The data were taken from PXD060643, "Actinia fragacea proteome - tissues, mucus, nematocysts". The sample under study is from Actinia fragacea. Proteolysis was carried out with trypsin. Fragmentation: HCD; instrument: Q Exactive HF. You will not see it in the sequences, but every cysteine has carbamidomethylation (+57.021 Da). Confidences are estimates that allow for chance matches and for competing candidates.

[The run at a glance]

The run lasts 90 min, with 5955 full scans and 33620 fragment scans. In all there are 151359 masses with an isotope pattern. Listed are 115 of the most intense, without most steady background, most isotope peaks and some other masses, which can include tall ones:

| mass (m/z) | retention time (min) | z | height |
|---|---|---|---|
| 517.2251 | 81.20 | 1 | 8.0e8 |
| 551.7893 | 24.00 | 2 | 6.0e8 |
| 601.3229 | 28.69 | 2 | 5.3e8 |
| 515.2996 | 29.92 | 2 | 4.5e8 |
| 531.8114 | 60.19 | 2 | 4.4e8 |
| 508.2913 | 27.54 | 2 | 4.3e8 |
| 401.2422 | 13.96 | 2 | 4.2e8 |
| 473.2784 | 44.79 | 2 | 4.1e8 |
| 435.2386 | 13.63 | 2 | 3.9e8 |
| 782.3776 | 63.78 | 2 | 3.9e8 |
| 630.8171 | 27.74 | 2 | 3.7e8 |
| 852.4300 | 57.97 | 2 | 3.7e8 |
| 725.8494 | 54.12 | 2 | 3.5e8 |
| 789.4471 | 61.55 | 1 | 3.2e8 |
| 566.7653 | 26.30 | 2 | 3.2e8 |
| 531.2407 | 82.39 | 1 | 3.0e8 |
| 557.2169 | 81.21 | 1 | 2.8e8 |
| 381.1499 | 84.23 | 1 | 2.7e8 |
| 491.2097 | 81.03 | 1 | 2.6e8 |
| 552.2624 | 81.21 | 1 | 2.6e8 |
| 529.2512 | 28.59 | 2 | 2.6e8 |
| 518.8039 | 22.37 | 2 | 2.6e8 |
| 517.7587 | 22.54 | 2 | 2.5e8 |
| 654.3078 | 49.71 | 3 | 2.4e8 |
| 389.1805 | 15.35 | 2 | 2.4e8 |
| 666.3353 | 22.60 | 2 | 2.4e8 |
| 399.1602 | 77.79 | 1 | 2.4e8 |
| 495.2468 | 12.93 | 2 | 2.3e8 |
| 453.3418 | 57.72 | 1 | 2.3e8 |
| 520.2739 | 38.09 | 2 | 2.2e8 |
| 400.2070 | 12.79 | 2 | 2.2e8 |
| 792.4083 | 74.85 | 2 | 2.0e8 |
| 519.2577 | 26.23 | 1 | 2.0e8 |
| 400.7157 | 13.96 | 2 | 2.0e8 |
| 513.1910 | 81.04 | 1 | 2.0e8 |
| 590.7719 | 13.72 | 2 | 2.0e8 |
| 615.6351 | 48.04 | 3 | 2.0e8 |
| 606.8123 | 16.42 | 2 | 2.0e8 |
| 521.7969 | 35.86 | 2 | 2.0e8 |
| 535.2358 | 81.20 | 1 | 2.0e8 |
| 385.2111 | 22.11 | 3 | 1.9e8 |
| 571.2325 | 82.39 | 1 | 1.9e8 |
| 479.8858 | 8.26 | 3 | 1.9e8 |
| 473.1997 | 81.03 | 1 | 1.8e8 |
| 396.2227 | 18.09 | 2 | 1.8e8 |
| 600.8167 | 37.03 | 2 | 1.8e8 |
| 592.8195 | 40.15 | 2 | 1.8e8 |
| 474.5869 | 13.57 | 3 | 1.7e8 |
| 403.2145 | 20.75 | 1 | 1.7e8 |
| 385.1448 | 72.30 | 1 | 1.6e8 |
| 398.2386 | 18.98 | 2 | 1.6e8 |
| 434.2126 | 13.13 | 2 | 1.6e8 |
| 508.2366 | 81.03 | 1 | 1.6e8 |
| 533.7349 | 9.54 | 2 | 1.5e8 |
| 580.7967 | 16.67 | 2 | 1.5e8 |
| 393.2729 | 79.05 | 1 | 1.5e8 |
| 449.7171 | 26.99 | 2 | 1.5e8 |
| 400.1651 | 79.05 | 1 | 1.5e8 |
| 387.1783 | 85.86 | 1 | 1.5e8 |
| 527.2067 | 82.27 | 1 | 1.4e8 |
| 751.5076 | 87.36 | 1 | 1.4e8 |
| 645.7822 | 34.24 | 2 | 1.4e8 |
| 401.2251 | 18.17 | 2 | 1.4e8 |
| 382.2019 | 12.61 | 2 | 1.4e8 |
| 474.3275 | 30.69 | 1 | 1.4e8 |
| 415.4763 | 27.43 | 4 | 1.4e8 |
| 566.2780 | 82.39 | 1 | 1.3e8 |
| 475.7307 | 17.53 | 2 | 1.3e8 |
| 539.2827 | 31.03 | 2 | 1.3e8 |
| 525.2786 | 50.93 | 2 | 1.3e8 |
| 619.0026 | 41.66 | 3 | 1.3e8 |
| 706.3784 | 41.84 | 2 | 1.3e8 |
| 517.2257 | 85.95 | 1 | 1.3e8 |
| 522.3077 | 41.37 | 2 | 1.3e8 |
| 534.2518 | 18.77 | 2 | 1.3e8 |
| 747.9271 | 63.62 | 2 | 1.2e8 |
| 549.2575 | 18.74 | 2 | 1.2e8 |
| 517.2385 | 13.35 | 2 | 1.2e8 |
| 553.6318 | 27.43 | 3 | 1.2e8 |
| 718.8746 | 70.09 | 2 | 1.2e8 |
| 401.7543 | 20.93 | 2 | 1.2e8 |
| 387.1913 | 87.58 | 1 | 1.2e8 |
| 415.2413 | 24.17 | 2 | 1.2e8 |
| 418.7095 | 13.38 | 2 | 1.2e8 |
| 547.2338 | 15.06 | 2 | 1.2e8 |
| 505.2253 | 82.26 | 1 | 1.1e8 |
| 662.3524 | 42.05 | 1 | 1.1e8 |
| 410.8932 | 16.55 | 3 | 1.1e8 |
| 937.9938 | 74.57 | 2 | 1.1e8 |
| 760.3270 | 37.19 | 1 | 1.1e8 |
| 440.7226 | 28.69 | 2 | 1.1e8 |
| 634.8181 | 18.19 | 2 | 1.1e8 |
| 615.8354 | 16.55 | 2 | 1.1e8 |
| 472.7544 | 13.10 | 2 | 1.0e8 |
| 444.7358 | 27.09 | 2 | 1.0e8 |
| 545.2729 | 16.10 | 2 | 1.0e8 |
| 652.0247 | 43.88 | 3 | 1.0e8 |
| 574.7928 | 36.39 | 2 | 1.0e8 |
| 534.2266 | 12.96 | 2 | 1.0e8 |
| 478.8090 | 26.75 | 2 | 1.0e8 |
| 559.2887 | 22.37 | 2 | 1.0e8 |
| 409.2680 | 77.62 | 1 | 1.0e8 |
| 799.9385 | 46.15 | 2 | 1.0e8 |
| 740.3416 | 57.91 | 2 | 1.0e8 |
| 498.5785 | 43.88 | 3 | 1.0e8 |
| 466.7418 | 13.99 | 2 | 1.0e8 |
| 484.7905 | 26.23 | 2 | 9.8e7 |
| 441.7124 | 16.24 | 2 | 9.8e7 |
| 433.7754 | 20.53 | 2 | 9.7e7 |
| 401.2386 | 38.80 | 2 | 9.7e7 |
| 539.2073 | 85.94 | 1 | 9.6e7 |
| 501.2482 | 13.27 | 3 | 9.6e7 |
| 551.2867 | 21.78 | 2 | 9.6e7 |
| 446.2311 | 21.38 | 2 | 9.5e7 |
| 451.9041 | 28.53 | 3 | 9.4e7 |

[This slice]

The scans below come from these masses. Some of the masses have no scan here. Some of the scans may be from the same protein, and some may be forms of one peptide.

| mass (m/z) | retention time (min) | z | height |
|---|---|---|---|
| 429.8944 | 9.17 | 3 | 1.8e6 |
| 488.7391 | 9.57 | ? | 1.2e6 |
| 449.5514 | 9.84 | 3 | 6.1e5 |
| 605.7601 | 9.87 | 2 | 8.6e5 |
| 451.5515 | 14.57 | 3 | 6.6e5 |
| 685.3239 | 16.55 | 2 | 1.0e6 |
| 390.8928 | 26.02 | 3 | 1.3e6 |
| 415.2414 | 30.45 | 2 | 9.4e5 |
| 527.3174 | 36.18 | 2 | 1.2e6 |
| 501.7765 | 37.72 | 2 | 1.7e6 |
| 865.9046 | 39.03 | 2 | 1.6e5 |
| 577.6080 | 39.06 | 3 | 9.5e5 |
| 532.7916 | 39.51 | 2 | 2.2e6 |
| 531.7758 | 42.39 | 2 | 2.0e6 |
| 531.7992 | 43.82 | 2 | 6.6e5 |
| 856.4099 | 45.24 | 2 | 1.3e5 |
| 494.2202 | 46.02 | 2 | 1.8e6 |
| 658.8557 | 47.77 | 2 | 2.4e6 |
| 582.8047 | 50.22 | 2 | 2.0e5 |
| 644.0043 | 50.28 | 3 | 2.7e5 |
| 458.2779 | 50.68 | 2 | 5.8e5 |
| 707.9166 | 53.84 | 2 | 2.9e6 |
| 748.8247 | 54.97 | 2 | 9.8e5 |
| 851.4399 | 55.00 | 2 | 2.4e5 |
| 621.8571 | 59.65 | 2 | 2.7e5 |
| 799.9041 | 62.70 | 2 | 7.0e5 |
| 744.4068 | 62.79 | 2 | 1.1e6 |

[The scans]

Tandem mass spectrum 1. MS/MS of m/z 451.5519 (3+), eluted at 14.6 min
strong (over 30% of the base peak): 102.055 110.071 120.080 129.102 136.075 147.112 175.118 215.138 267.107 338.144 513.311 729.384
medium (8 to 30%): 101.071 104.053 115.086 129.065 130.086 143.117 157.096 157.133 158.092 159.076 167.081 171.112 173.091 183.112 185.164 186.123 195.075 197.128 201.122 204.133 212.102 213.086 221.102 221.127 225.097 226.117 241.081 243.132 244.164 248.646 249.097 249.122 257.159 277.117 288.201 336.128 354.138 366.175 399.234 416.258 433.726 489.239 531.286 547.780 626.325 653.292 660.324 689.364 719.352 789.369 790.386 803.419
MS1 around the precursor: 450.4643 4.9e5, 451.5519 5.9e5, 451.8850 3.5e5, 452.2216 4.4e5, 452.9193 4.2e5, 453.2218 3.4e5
Fragment assignments:
ion	m/z
y1	175.118
y2	288.201
y3	416.258
y4	513.311
y4++	257.159
y6	729.384
y7++	433.726
y9++	547.780
y1-NH3	158.092
y3-NH3	399.234
y4-NH3++	248.646
y8-H2O++	489.239
b2-H2O	241.081
a1	102.055
internal EHS-H2O	336.128
internal EHS	354.138
internal VEH	366.175
immonium Q	101.071
immonium H	110.071
Proposed peptides: {"EEVEHSEPQIR": "almost certain, 99%"}
Source protein: Microtubule-actin cross-linking factor 1-like (LOC116304392, A0A6P8IUX8, Actinia tenebrosa)

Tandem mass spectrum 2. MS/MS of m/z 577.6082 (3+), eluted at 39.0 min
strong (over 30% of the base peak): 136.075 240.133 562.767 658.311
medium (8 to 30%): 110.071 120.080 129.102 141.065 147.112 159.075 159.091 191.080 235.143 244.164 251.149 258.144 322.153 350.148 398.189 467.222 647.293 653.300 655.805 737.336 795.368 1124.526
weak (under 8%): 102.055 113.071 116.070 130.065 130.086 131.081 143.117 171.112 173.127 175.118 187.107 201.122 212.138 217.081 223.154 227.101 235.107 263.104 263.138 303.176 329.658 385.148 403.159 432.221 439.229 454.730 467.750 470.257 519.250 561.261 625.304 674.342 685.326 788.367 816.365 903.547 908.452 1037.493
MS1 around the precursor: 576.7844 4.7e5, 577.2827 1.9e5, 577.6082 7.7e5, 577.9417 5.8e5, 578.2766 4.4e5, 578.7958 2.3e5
Fragment assignments:
ion	m/z
y1	175.118
y3	303.176
y4	432.221
y5	561.261
y6	658.311
y6++	329.658
y7	795.368
y7++	398.189
y8	908.452
y8++	454.730
y9	1037.493
y9++	519.250
y10	1124.526
y10++	562.767
y11++	655.805
y12++	737.336
b2	159.075
b3	258.144
y11-NH3++	647.293
b2-H2O	141.065
b3-H2O	240.133
a2	131.081
internal TV-CO	173.127
internal TV	201.122
internal SE	217.081
internal LH-CO	223.154
internal PE	227.101
internal VY-CO	235.143
internal LH	251.149
internal VY	263.138
internal YW-CO	322.153
internal YW	350.148
internal WSE-H2O	385.148
internal WSE	403.159
internal SELH	467.222
immonium E	102.055
immonium H	110.071
immonium Y	136.075
immonium W	159.091
Proposed peptides: {"GTVYWSELHPEEAGR": "almost certain, 99%"}
Source protein: Uncharacterized protein LOC116297910 (LOC116297910, A0A6P8I3Q6, Actinia tenebrosa)

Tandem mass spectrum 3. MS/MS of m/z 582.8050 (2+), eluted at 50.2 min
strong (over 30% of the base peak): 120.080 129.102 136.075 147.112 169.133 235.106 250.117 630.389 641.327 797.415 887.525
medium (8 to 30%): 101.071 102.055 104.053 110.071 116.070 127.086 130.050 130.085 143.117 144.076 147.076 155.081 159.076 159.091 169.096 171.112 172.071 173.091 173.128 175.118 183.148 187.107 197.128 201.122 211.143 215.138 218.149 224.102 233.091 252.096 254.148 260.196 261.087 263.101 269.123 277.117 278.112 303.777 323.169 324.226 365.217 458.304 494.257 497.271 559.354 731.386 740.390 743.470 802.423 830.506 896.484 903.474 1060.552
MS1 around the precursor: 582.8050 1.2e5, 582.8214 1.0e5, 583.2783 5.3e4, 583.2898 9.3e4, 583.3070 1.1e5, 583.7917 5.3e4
Fragment assignments:
ion	m/z
y1	147.112
y2	218.149
y3	365.217
y4	494.257
y5	641.327
y6	740.390
y7	797.415
y8	896.484
y9++	497.271
b2	172.071
b3	269.123
y1-H2O	129.102
y1-NH3	130.085
y2-NH3	201.122
b3-NH3	252.096
a2	144.076
internal GPV	254.148
immonium E	102.055
immonium F	120.080
Proposed peptides: {"NGPVGVFEFAK": "almost certain, 99%"}
Source protein: Phosphoglycerate kinase (LOC116299999, A0A6P8IBD6, Actinia tenebrosa)

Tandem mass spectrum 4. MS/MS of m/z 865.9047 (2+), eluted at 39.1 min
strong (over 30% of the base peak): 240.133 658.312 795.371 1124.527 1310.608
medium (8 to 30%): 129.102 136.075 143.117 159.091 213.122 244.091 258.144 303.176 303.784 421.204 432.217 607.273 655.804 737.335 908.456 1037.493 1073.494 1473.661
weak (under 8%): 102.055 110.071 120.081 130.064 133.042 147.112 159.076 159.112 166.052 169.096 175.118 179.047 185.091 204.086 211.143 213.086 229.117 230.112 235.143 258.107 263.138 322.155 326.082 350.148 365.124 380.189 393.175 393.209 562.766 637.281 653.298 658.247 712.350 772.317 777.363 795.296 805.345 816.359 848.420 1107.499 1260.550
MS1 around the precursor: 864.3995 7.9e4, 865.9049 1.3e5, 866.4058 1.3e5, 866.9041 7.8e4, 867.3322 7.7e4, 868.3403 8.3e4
The same neutral mass as scan 2, in a different charge state and at about the same time. The peaks in common include scan 2's y6, y7, y8, y9, y10, y10++, y11++ and y12++.
Fragment assignments:
ion	m/z
y1	175.118
y3	303.176
y4	432.217
y6	658.312
y7	795.371
y8	908.456
y9	1037.493
y10	1124.527
y10++	562.766
y11	1310.608
y11++	655.804
y12	1473.661
y12++	737.335
b2	159.076
b3	258.144
b4	421.204
b9	1073.494
y7-H2O	777.363
y10-NH3	1107.499
b3-H2O	240.133
b7-H2O	805.345
a4	393.209
internal VY-CO	235.143
internal EAG	258.107
internal VY	263.138
internal YW-CO	322.155
internal YW	350.148
internal ELH	380.189
immonium E	102.055
immonium H	110.071
immonium Y	136.075
immonium W	159.091
Proposed peptides: {"GTVYWSELHPEEAGR": "almost certain, 99%"}
Source protein: Uncharacterized protein LOC116297910 (LOC116297910, A0A6P8I3Q6, Actinia tenebrosa)

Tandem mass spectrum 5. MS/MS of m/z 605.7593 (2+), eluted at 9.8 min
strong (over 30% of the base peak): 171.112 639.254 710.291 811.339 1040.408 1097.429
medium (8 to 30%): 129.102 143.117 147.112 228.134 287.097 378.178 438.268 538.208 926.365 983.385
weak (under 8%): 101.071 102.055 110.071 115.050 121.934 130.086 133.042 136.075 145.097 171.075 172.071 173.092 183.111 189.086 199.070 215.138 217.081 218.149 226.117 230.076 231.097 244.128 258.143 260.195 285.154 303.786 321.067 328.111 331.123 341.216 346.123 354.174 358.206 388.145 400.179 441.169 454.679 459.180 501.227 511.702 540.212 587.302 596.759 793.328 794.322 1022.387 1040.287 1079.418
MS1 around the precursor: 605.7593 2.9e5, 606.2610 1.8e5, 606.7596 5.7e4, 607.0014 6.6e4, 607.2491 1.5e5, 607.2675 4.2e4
Fragment assignments:
ion	m/z
y1	147.112
y2	218.149
y3	378.178
y4	538.208
y5	639.254
y6	710.291
y7	811.339
y8	926.365
y9	983.385
y10	1040.408
y11	1097.429
b2	171.112
b3	228.134
b4	285.154
b5	400.179
b6	501.227
y1-H2O	129.102
y1-NH3	130.086
y7-H2O	793.328
y8-H2O++	454.679
y10-H2O++	511.702
y11-H2O	1079.418
y11-H2O++	540.212
a2	143.117
precursor-H2O++	596.759
internal GG	115.050
internal TA-CO	145.097
internal GGG	172.071
internal TA	173.092
internal DT-CO	189.086
internal DT-H2O	199.070
internal DT	217.081
internal GGD	230.076
internal GGGD	287.097
internal CC	321.067
internal GGDT	331.123
immonium C(cam)	133.042
Proposed peptides: {"IGGGDTATCCAK": "almost certain, 99%"}
Source protein: Phosphoglycerate kinase (LOC116299999, A0A6P8IBD6, Actinia tenebrosa)

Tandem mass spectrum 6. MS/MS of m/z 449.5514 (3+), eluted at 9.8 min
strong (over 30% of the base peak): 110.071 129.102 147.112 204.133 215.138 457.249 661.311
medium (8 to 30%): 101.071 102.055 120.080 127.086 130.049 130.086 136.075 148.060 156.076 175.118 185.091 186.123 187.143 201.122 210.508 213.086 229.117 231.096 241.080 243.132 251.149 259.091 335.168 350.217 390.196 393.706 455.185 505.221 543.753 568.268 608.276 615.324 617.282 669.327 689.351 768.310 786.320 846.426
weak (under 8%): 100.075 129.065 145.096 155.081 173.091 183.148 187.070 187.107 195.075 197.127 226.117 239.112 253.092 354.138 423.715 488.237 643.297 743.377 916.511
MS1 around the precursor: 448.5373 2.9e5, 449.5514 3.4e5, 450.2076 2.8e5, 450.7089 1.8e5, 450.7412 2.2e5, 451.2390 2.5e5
Fragment assignments:
ion	m/z
y1	147.112
y2	204.133
y4	390.196
y5	505.221
y7	661.311
y9	846.426
y9++	423.715
y10++	488.237
y12++	617.282
b2	243.132
y1-H2O	129.102
y1-NH3	130.086
y2-H2O	186.123
y2-NH3	187.107
y7-H2O	643.297
y11-H2O++	543.753
y12-H2O++	608.276
a2	215.138
immonium E	102.055
Proposed peptides: {"IEEEGKGVDADGK": "almost certain, 99%"}
Source protein: Phosphoglycerate kinase (LOC116299999, A0A6P8IBD6, Actinia tenebrosa)

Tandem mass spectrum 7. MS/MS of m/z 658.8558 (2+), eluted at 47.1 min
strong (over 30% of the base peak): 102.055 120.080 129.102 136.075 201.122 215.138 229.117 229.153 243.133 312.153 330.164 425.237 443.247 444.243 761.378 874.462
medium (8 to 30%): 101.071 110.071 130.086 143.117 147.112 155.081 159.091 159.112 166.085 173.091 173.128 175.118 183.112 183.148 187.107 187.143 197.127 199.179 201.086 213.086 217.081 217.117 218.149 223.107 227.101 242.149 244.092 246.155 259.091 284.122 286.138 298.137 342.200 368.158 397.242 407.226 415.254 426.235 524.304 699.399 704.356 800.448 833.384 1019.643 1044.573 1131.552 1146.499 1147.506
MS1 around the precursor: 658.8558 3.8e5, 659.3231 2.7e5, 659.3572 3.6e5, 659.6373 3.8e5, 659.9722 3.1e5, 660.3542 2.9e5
Fragment assignments:
ion	m/z
y1	147.112
y2	218.149
y4	444.243
y6	704.356
y7	761.378
y8	874.462
b2	229.117
b3	330.164
b4	443.247
y1-H2O	129.102
y1-NH3	130.086
y4-H2O	426.235
b3-H2O	312.153
b4-H2O	425.237
a2	201.122
a4	415.254
internal GP	155.081
internal EA-CO	173.091
internal TL-CO	187.143
internal TL-H2O	197.127
internal EA	201.086
internal TL	215.138
internal DT	217.081
internal PE	227.101
internal PEA	298.137
immonium E	102.055
immonium Y	136.075
Proposed peptides: {"IDTLIGPYPEAK": "almost certain, 99%"}
Source protein: Uncharacterized protein LOC116297910 (LOC116297910, A0A6P8I3Q6, Actinia tenebrosa)

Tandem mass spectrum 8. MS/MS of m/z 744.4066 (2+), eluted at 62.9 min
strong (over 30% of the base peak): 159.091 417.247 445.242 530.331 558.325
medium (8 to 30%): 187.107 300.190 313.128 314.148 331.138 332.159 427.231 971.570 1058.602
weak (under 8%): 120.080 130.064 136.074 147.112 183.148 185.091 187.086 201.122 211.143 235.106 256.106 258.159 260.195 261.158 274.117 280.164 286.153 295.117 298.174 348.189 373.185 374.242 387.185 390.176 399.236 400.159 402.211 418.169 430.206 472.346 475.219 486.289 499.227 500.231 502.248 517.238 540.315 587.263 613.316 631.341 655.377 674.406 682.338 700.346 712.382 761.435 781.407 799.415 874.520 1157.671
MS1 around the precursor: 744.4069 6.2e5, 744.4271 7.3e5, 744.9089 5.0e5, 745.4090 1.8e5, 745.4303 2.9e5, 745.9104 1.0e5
Fragment assignments:
ion	m/z
y1	147.112
y2	260.195
y4	472.346
y6	674.406
y7	761.435
y8	874.520
y9	971.570
y9++	486.289
y10	1058.602
y11	1157.671
b3	331.138
b4	430.206
b5	517.238
b3-H2O	313.128
b5-H2O	499.227
a4	402.211
internal SPI-H2O	280.164
internal SPI	298.174
internal SWV	373.185
internal PISSD	500.231
internal PISSDL	613.316
immonium W	159.091
Proposed peptides: {"GSWVSPISSDLVIK": "almost certain, 99%"}
Source protein: Uncharacterized protein LOC116297910 (LOC116297910, A0A6P8I3Q6, Actinia tenebrosa)

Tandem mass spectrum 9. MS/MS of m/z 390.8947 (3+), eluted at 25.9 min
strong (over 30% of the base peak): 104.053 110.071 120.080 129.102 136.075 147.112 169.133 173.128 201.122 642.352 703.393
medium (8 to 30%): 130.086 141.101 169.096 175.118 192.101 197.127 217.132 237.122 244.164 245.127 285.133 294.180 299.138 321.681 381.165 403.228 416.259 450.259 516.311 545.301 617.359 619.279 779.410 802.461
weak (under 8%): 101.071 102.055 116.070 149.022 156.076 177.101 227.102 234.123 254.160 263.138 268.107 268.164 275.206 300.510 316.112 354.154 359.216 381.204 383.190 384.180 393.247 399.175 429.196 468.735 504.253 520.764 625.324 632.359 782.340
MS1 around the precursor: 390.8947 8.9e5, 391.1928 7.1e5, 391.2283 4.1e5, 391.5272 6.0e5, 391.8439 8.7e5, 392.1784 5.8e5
Fragment assignments:
ion	m/z
y1	147.112
y2	275.206
y5	632.359
y6	703.393
y7	802.461
y8++	450.259
y8+++	300.510
b2	201.122
y1-H2O	129.102
y1-NH3	130.086
a2	173.128
a3	244.164
internal APV	268.164
internal ADE	316.112
internal PVAD	383.190
internal ADEL	429.196
immonium E	102.055
Proposed peptides: {"SLAPVADELKK": "almost certain, 99%"}
Source protein: Phosphoglycerate kinase (LOC116299999, A0A6P8IBD6, Actinia tenebrosa)

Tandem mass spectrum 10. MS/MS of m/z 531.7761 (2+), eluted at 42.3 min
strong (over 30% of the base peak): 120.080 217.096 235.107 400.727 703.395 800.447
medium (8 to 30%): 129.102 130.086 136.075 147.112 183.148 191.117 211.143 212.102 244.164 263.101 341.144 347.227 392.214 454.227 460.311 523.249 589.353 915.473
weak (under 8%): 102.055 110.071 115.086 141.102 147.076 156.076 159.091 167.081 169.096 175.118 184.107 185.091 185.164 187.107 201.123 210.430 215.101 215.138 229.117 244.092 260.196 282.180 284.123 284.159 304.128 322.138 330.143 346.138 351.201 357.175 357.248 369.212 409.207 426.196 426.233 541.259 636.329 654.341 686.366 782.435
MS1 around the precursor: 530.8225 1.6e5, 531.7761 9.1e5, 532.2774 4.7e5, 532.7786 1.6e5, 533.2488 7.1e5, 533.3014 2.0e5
Fragment assignments:
ion	m/z
y1	147.112
y2	260.196
y3	347.227
y4	460.311
y5	589.353
y6	703.395
y7	800.447
y7++	400.727
y8	915.473
b2	263.101
y1-H2O	129.102
y1-NH3	130.086
y6-NH3	686.366
y7-H2O	782.435
y7-NH3++	392.214
a2	235.107
internal PN-CO	184.107
internal IS	201.123
internal PN	212.102
internal NE	244.092
internal PNE	341.144
internal NEI	357.175
internal PNEI	454.227
internal PNEIS	541.259
internal PNEISL	654.341
immonium E	102.055
immonium F	120.080
Proposed peptides: {"FDPNEISLK": "almost certain, 99%"}
Source protein: Protein lethal(2)essential for life-like (LOC116299494, A0A6P8I5Z7, Actinia tenebrosa)

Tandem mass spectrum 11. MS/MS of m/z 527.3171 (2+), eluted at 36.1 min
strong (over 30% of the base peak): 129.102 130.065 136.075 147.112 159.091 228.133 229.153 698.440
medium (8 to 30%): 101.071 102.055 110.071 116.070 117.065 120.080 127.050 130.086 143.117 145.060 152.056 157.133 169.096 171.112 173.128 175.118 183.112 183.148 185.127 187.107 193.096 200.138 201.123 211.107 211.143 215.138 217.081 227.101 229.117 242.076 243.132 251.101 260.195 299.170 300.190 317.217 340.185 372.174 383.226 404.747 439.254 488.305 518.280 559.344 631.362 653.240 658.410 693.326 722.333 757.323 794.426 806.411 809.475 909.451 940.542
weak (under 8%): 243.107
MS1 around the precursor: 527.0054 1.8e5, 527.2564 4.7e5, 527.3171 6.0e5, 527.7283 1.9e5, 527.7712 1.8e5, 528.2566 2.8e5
Fragment assignments:
ion	m/z
y1	147.112
y2	260.195
y4	488.305
y6	698.440
y8	940.542
b2	228.133
y1-H2O	129.102
y1-NH3	130.086
y7-NH3	809.475
y7-H2O++	404.747
b2-NH3	211.107
a2	200.138
internal PIE	340.185
internal PIEV	439.254
immonium Q	101.071
immonium E	102.055
Proposed peptides: {"LNQPIEVLK": "almost certain, 99%"}
Source protein: Bleomycin hydrolase (LOC116295917, A0A6P8I4L2, Actinia tenebrosa)

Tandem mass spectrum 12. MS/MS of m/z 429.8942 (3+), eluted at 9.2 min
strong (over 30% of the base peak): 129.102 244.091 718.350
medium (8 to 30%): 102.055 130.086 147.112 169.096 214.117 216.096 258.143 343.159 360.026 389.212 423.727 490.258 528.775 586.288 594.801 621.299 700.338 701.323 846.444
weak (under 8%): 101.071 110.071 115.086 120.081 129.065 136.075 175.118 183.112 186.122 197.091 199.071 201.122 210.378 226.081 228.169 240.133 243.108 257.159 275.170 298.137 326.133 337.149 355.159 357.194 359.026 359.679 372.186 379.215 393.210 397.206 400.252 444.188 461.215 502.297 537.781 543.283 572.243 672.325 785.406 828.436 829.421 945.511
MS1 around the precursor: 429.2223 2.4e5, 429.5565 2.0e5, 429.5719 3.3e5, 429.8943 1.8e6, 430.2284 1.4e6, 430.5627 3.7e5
Fragment assignments:
ion	m/z
y1	147.112
y2	275.170
y3	389.212
y4	490.258
y5	621.299
y6	718.350
y6++	359.679
y7	846.444
y7++	423.727
y8	945.511
y9++	537.781
y10++	594.801
b2	214.117
b3	343.159
y1-H2O	129.102
y1-NH3	130.086
y2-H2O	257.159
y2-NH3	258.143
y3-NH3	372.186
y6-H2O	700.338
y6-NH3	701.323
y7-H2O	828.436
y7-NH3	829.421
y9-H2O++	528.775
y10-NH3++	586.288
b2-NH3	197.091
b3-NH3	326.133
a2	186.122
internal TN	216.096
internal NE-H2O	226.081
internal VK	228.169
internal NQ	243.108
internal NE	244.091
internal KPM	357.194
internal PMTN	444.188
internal PMTNQ	572.243
immonium Q	101.071
immonium E	102.055
Proposed peptides: {"VNEVKPMTNQK": "almost certain, 99%"}
Source protein: Bleomycin hydrolase (LOC116295917, A0A6P8I4L2, Actinia tenebrosa)

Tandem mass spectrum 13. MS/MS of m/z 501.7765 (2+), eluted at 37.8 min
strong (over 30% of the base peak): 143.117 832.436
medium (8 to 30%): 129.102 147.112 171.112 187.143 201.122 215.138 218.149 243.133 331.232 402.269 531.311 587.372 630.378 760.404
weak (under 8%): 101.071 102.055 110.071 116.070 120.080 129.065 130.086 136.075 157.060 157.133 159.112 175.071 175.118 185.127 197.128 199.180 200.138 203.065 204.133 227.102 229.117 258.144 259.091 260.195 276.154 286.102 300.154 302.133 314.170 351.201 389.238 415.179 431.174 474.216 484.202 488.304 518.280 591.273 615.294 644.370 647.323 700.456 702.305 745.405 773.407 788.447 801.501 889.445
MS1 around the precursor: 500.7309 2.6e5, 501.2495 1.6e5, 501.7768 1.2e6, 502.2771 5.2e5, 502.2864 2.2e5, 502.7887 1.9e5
Fragment assignments:
ion	m/z
y1	147.112
y2	218.149
y3	331.232
y4	402.269
y5	531.311
y6	630.378
y7	745.405
y8	832.436
b2	171.112
b3	258.144
y1-H2O	129.102
y1-NH3	130.086
y2-H2O	200.138
y2-NH3	201.122
a2	143.117
internal AL-CO	157.133
internal SD-CO	175.071
internal AL	185.127
internal SD	203.065
internal VE	229.117
internal VEA	300.154
internal SDV	302.133
internal EAL	314.170
internal DVEA	415.179
internal SDVE	431.174
immonium E	102.055
Proposed peptides: {"GISDVEALAK": "almost certain, 99%"}
Source protein: Uncharacterized protein LOC116297910 (LOC116297910, A0A6P8I3Q6, Actinia tenebrosa)

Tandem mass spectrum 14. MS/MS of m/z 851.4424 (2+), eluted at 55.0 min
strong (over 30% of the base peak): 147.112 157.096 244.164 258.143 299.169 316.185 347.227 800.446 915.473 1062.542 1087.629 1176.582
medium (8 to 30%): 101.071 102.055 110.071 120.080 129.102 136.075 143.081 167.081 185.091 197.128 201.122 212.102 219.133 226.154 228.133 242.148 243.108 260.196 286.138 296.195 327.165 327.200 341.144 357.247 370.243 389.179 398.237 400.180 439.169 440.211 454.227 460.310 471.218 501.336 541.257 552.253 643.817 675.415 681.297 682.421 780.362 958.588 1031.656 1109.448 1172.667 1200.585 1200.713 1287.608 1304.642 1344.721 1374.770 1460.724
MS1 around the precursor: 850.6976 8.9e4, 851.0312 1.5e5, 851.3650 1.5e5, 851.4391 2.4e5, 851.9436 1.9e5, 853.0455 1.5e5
Relative to scan 10, this peptide measures about 639.33 Da heavier. The peaks in common include scan 10's y1, y2, y3, y4, y7 and y8.
Fragment assignments:
ion	m/z
y1	147.112
y2	260.196
y3	347.227
y4	460.310
y7	800.446
y8	915.473
y9	1062.542
y10	1176.582
y11	1304.642
y13	1460.724
b2	143.081
b3	242.148
b4	299.169
b5	398.237
y1-H2O	129.102
y11-NH3	1287.608
y11-H2O++	643.817
a5	370.243
internal VG	157.096
internal IS	201.122
internal PN	212.102
internal VQ	228.133
internal QN	243.108
internal AVGV	327.200
internal PNE	341.144
internal PNEI	454.227
internal PNEIS	541.257
immonium Q	101.071
immonium E	102.055
immonium F	120.080
Proposed peptides: {"AAVGVQNFDPNEISLK": "almost certain, 99%"}
Source protein: Protein lethal(2)essential for life-like (LOC116299494, A0A6P8I5Z7, Actinia tenebrosa)

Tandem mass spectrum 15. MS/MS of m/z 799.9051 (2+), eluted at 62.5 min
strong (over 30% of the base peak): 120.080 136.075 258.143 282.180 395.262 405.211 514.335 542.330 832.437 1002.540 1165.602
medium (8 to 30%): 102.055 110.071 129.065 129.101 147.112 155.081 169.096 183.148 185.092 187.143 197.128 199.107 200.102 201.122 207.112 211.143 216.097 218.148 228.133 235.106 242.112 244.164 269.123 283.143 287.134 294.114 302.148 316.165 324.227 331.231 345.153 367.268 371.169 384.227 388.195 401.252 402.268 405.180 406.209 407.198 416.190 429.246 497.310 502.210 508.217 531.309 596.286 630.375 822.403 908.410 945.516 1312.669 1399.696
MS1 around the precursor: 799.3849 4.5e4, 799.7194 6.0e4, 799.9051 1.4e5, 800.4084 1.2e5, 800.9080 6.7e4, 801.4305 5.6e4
Relative to scan 13, this peptide measures about 596.26 Da heavier. Shared peaks include scan 13's y1, y2, y3, y4, y5, y6 and y8.
Fragment assignments:
ion	m/z
y1	147.112
y2	218.148
y3	331.231
y4	402.268
y5	531.309
y6	630.375
y8	832.437
y9	945.516
y10	1002.540
y11	1165.602
y12	1312.669
y13	1399.696
b2	129.065
b3	200.102
b4	287.134
y1-H2O	129.101
y2-NH3	201.122
b4-H2O	269.123
b5-H2O	416.190
internal SF-CO	207.112
internal GAS	216.097
internal SF	235.106
internal GIS	258.143
immonium E	102.055
immonium F	120.080
immonium Y	136.075
Proposed peptides: {"AGASFYGISDVEALAK": "almost certain, 99%"}
Source protein: Uncharacterized protein LOC116297910 (LOC116297910, A0A6P8I3Q6, Actinia tenebrosa)

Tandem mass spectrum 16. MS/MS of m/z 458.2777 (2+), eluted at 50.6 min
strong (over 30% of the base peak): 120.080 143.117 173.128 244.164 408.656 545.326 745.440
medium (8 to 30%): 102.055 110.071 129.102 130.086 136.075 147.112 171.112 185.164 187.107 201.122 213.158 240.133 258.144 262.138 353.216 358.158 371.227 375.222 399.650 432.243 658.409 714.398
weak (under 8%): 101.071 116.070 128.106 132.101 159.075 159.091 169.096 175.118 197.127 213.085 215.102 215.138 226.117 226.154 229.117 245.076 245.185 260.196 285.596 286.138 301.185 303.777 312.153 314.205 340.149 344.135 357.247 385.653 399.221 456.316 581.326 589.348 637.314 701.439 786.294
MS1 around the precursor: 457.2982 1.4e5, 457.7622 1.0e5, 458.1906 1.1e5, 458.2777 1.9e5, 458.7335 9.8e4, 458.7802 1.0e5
Fragment assignments:
ion	m/z
y1	147.112
y2	262.138
y3	375.222
y4	432.243
y5	545.326
y6	658.409
y7	745.440
b2	171.112
b3	258.144
b4	371.227
y1-H2O	129.102
y1-NH3	130.086
b3-H2O	240.133
b4-H2O	353.216
a2	143.117
internal GLD	286.138
internal ISL	314.205
internal LGLD	399.221
Proposed peptides: {"GISLLGLDK": "almost certain, 99%"}
Source protein: Bleomycin hydrolase (LOC116295917, A0A6P8I4L2, Actinia tenebrosa)

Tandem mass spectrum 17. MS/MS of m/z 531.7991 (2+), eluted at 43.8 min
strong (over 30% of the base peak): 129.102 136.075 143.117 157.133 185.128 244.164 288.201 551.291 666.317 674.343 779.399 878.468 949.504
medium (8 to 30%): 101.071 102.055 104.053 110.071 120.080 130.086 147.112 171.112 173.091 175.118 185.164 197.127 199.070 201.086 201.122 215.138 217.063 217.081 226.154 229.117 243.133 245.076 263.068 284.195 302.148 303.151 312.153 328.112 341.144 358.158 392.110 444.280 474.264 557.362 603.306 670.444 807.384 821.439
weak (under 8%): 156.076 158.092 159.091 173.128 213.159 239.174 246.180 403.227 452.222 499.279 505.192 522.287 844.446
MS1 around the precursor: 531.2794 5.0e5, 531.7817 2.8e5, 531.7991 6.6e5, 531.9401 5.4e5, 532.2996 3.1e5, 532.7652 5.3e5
Fragment assignments:
ion	m/z
y1	175.118
y3	452.222
y4	551.291
y5	666.317
y6	779.399
y7	878.468
y8	949.504
b2	185.128
b3	284.195
y1-NH3	158.092
a2	157.133
immonium Y	136.075
Proposed peptides: {"IAVLDVNYR": "almost certain, 99%"}
Source protein: Uncharacterized protein LOC116297910 (LOC116297910, A0A6P8I3Q6, Actinia tenebrosa)

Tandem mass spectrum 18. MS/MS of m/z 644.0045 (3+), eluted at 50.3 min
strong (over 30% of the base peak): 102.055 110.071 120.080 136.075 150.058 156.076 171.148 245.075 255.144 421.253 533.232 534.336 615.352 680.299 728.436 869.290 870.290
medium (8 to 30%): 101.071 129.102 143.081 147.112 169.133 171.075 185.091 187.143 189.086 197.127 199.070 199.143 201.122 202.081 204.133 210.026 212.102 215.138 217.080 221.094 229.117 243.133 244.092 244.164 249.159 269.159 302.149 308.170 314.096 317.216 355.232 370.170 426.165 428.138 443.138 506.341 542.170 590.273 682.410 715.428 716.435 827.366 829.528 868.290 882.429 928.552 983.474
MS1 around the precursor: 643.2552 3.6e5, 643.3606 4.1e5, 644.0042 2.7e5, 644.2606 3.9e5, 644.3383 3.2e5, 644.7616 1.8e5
Fragment assignments:
ion	m/z
y2	269.159
y7	882.429
y8	983.474
b3	308.170
b4	421.253
b5	534.336
a5	506.341
immonium Q	101.071
immonium E	102.055
immonium H	110.071
Proposed peptides: {"HGLLLPNTTTDQELQHI": "more likely than not, 70%", "something else": "less likely, 30%"}
Source protein: Eukaryotic translation initiation factor 6 (LOC116293109, A0A6P8HKQ6, Actinia tenebrosa), if the peptide is right

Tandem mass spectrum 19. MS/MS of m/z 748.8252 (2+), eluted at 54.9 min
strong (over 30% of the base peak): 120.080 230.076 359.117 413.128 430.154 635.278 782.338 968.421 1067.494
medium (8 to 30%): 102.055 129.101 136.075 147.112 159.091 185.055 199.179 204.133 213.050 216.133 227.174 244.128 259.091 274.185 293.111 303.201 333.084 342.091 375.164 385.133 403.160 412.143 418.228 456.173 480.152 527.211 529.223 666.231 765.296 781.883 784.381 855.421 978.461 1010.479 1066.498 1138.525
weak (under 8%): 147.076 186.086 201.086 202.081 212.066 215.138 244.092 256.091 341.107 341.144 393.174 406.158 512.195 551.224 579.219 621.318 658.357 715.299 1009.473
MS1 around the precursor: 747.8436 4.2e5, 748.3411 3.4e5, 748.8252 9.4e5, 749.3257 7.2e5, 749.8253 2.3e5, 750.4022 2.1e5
Fragment assignments:
ion	m/z
y1	147.112
y2	204.133
y3	303.201
y4	418.228
y6	635.278
y7	782.338
y8	968.421
y9	1067.494
y10	1138.525
b2	230.076
b3	359.117
b4	430.154
b5	529.223
b6	715.299
y1-H2O	129.101
b2-H2O	212.066
b2-NH3	213.050
b3-H2O	341.107
b3-NH3	342.091
b4-H2O	412.143
b4-NH3	413.128
b5-NH3	512.195
a2	202.081
internal EA	201.086
internal NE	244.092
internal GCD	333.084
internal FGCD	480.152
immonium E	102.055
immonium F	120.080
immonium W	159.091
Proposed peptides: {"DNEAVWFGCDVGK": "almost certain, 99%"}
Source protein: Bleomycin hydrolase (LOC116295917, A0A6P8I4L2, Actinia tenebrosa)

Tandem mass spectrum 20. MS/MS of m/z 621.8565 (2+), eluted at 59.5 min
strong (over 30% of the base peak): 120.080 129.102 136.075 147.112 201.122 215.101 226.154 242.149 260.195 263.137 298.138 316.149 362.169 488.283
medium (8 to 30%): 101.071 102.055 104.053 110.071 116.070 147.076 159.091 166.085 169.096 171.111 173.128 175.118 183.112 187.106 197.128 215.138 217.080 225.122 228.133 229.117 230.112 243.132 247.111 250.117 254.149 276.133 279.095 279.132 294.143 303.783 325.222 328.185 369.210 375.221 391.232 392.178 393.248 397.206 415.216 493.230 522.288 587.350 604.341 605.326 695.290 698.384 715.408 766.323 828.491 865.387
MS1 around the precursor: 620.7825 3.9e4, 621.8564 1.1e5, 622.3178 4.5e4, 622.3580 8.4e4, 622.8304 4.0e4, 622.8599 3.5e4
Fragment assignments:
ion	m/z
y1	166.085
y2	263.137
y3	391.232
y4	488.283
y5	587.350
y6	715.408
y7	828.491
b2	215.101
b3	316.149
b4	415.216
y6-NH3	698.384
b3-H2O	298.138
b4-H2O	397.206
a2	187.106
internal VPK	325.222
immonium Q	101.071
immonium F	120.080
Proposed peptides: {"VDTVIQVPKPF": "almost certain, 99%"}
Source protein: alpha-amylase (LOC116304352, A0A6P8IUW2, Actinia tenebrosa)

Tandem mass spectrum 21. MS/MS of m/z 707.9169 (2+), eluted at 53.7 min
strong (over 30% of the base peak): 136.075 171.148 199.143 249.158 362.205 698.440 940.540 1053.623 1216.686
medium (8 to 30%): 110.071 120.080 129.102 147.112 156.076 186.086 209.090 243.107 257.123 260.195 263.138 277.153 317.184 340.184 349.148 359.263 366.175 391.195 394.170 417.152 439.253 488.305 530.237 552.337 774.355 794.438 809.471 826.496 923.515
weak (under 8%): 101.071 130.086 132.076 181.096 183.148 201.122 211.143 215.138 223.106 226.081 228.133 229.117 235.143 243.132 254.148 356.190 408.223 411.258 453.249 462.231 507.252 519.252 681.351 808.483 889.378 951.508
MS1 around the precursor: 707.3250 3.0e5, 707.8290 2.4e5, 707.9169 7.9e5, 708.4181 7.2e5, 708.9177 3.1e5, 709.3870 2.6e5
Compared with scan 11, the neutral mass is about 361.20 Da heavier. Shared peaks include that scan's y1, y2, y4, y6 and y8.
Fragment assignments:
ion	m/z
y1	147.112
y2	260.195
y3	359.263
y4	488.305
y6	698.440
y7	826.496
y8	940.540
y9	1053.623
y10	1216.686
b2	199.143
b3	362.205
y1-H2O	129.102
y1-NH3	130.086
y7-H2O	808.483
y7-NH3	809.471
y8-NH3	923.515
a2	171.148
internal PI-CO	183.148
internal EV-CO	201.122
internal PI	211.143
internal IE-CO	215.138
internal LN	228.133
internal EV	229.117
internal VY-CO	235.143
internal NQ	243.107
internal IE	243.132
internal YL-CO	249.158
internal VY	263.138
internal YL	277.153
internal PIE	340.184
internal LNQ	356.190
internal YLN	391.195
internal PIEV	439.253
internal YLNQ	519.252
internal PIEVL	552.337
immonium Q	101.071
immonium Y	136.075
Proposed peptides: {"VVYLNQPIEVLK": "almost certain, 99%"}
Source protein: Bleomycin hydrolase (LOC116295917, A0A6P8I4L2, Actinia tenebrosa)

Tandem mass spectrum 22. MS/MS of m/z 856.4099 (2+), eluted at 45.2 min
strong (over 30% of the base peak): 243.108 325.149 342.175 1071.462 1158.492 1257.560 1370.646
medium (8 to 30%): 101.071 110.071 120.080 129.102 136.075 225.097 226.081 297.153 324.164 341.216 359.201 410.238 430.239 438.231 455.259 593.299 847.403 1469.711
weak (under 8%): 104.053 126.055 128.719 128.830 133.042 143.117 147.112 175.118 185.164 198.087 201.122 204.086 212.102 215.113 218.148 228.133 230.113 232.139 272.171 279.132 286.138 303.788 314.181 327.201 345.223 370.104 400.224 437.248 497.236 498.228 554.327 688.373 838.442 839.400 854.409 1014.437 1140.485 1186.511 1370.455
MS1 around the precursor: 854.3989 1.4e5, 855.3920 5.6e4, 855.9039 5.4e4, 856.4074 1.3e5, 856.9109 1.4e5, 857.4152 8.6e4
Fragment assignments:
ion	m/z
y1	175.118
y2	272.171
y3	359.201
y4	430.239
y5	593.299
y7	854.409
y8	1014.437
y9	1071.462
y10	1158.492
y11	1257.560
y12	1370.646
y13	1469.711
b2	243.108
b3	342.175
b4	455.259
b5	554.327
y10-H2O	1140.485
b2-H2O	225.097
b2-NH3	226.081
b3-H2O	324.164
b3-NH3	325.149
b4-H2O	437.248
b4-NH3	438.231
a1	101.071
a2	215.113
a3	314.181
precursor-H2O++	847.403
internal NVL	327.201
immonium F	120.080
immonium C(cam)	133.042
immonium Y	136.075
Proposed peptides: {"QNVLVSGCNFYASPR": "almost certain, 99%"}
Source protein: Uncharacterized protein LOC116297910 (LOC116297910, A0A6P8I3Q6, Actinia tenebrosa)

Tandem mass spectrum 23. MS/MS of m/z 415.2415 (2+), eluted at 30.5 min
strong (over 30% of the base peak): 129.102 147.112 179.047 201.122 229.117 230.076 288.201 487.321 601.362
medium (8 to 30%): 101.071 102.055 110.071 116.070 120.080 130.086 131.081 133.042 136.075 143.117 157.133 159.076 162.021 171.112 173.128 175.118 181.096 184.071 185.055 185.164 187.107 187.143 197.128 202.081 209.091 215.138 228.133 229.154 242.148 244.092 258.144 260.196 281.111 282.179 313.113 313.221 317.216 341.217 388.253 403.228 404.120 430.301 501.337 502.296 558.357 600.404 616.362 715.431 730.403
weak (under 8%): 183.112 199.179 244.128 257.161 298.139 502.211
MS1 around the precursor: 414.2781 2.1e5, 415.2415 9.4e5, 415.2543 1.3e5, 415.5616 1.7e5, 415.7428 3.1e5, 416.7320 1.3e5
Fragment assignments:
ion	m/z
y1	147.112
y2	260.196
y3	317.216
y4	430.301
y5	487.321
y6	600.404
y7	715.431
b2	230.076
y1-H2O	129.102
y1-NH3	130.086
a2	202.081
internal GLG	228.133
internal IGLG	341.217
Proposed peptides: {"NDIGLGIK": "almost certain, 99%"}
Source protein: Vacuolar protein sorting-associated protein 13A-like (LOC116294988, A0A6P8HSY8, Actinia tenebrosa)

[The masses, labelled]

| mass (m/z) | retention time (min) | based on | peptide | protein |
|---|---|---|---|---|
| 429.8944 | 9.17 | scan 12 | VNEVKPMTNQK | Bleomycin hydrolase (A0A6P8I4L2) |
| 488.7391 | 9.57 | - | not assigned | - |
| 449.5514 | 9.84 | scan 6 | IEEEGKGVDADGK | Phosphoglycerate kinase (A0A6P8IBD6) |
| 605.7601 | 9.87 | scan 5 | IGGGDTATCCAK | Phosphoglycerate kinase (A0A6P8IBD6) |
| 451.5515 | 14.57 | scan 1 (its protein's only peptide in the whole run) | EEVEHSEPQIR | Microtubule-actin cross-linking factor 1-like (A0A6P8IUX8) (rests on one peptide) |
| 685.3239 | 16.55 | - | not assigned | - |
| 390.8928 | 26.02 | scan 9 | SLAPVADELKK | Phosphoglycerate kinase (A0A6P8IBD6) |
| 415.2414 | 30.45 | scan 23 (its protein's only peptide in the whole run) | NDIGLGIK | Vacuolar protein sorting-associated protein 13A-like (A0A6P8HSY8) (rests on one peptide) |
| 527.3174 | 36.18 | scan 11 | LNQPIEVLK | Bleomycin hydrolase (A0A6P8I4L2) |
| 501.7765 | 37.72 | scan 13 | GISDVEALAK | Uncharacterized protein LOC116297910 (A0A6P8I3Q6) |
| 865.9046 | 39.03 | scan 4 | GTVYWSELHPEEAGR | Uncharacterized protein LOC116297910 (A0A6P8I3Q6) |
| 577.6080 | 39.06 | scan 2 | GTVYWSELHPEEAGR | Uncharacterized protein LOC116297910 (A0A6P8I3Q6) |
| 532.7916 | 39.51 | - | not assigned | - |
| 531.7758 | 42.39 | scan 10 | FDPNEISLK | Protein lethal(2)essential for life-like (A0A6P8I5Z7) |
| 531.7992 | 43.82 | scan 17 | IAVLDVNYR | Uncharacterized protein LOC116297910 (A0A6P8I3Q6) |
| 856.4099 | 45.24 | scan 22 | QNVLVSGCNFYASPR | Uncharacterized protein LOC116297910 (A0A6P8I3Q6) |
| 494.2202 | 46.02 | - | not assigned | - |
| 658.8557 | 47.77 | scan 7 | IDTLIGPYPEAK | Uncharacterized protein LOC116297910 (A0A6P8I3Q6) |
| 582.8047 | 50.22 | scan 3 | NGPVGVFEFAK | Phosphoglycerate kinase (A0A6P8IBD6) |
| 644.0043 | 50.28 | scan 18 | HGLLLPNTTTDQELQHI (uncertain) | Eukaryotic translation initiation factor 6 (A0A6P8HKQ6), if the peptide is right |
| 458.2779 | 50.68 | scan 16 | GISLLGLDK | Bleomycin hydrolase (A0A6P8I4L2) |
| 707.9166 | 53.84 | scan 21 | VVYLNQPIEVLK | Bleomycin hydrolase (A0A6P8I4L2) |
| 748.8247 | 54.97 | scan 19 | DNEAVWFGCDVGK | Bleomycin hydrolase (A0A6P8I4L2) |
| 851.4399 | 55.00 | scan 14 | AAVGVQNFDPNEISLK | Protein lethal(2)essential for life-like (A0A6P8I5Z7) |
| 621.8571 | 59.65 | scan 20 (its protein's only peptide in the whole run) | VDTVIQVPKPF | alpha-amylase (A0A6P8IUW2) (rests on one peptide) |
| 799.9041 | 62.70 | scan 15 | AGASFYGISDVEALAK | Uncharacterized protein LOC116297910 (A0A6P8I3Q6) |
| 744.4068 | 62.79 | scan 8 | GSWVSPISSDLVIK | Uncharacterized protein LOC116297910 (A0A6P8I3Q6) |

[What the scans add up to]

- Scans 2, 4, 7, 8, 13, 15, 17 and 22: 7 peptides of Uncharacterized protein LOC116297910 (LOC116297910, A0A6P8I3Q6, Actinia tenebrosa). These scans cover residues 9-22, 38-52, 170-184, 443-451, 519-534 and 544-555 of its 654 residues.
- Scans 3, 5, 6 and 9: 4 peptides of Phosphoglycerate kinase (LOC116299999, A0A6P8IBD6, Actinia tenebrosa). These scans cover residues 75-85, 124-136, 335-345 and 369-380 of its 418 residues.
- Scans 10 and 14: 2 peptides of Protein lethal(2)essential for life-like (LOC116299494, A0A6P8I5Z7, Actinia tenebrosa). These scans cover residues 38-53 of its 220 residues.
- Scans 11, 12, 16, 19 and 21: 5 peptides of Bleomycin hydrolase (LOC116295917, A0A6P8I4L2, Actinia tenebrosa). These scans cover residues 63-73, 301-312, 321-333 and 354-362 of its 488 residues.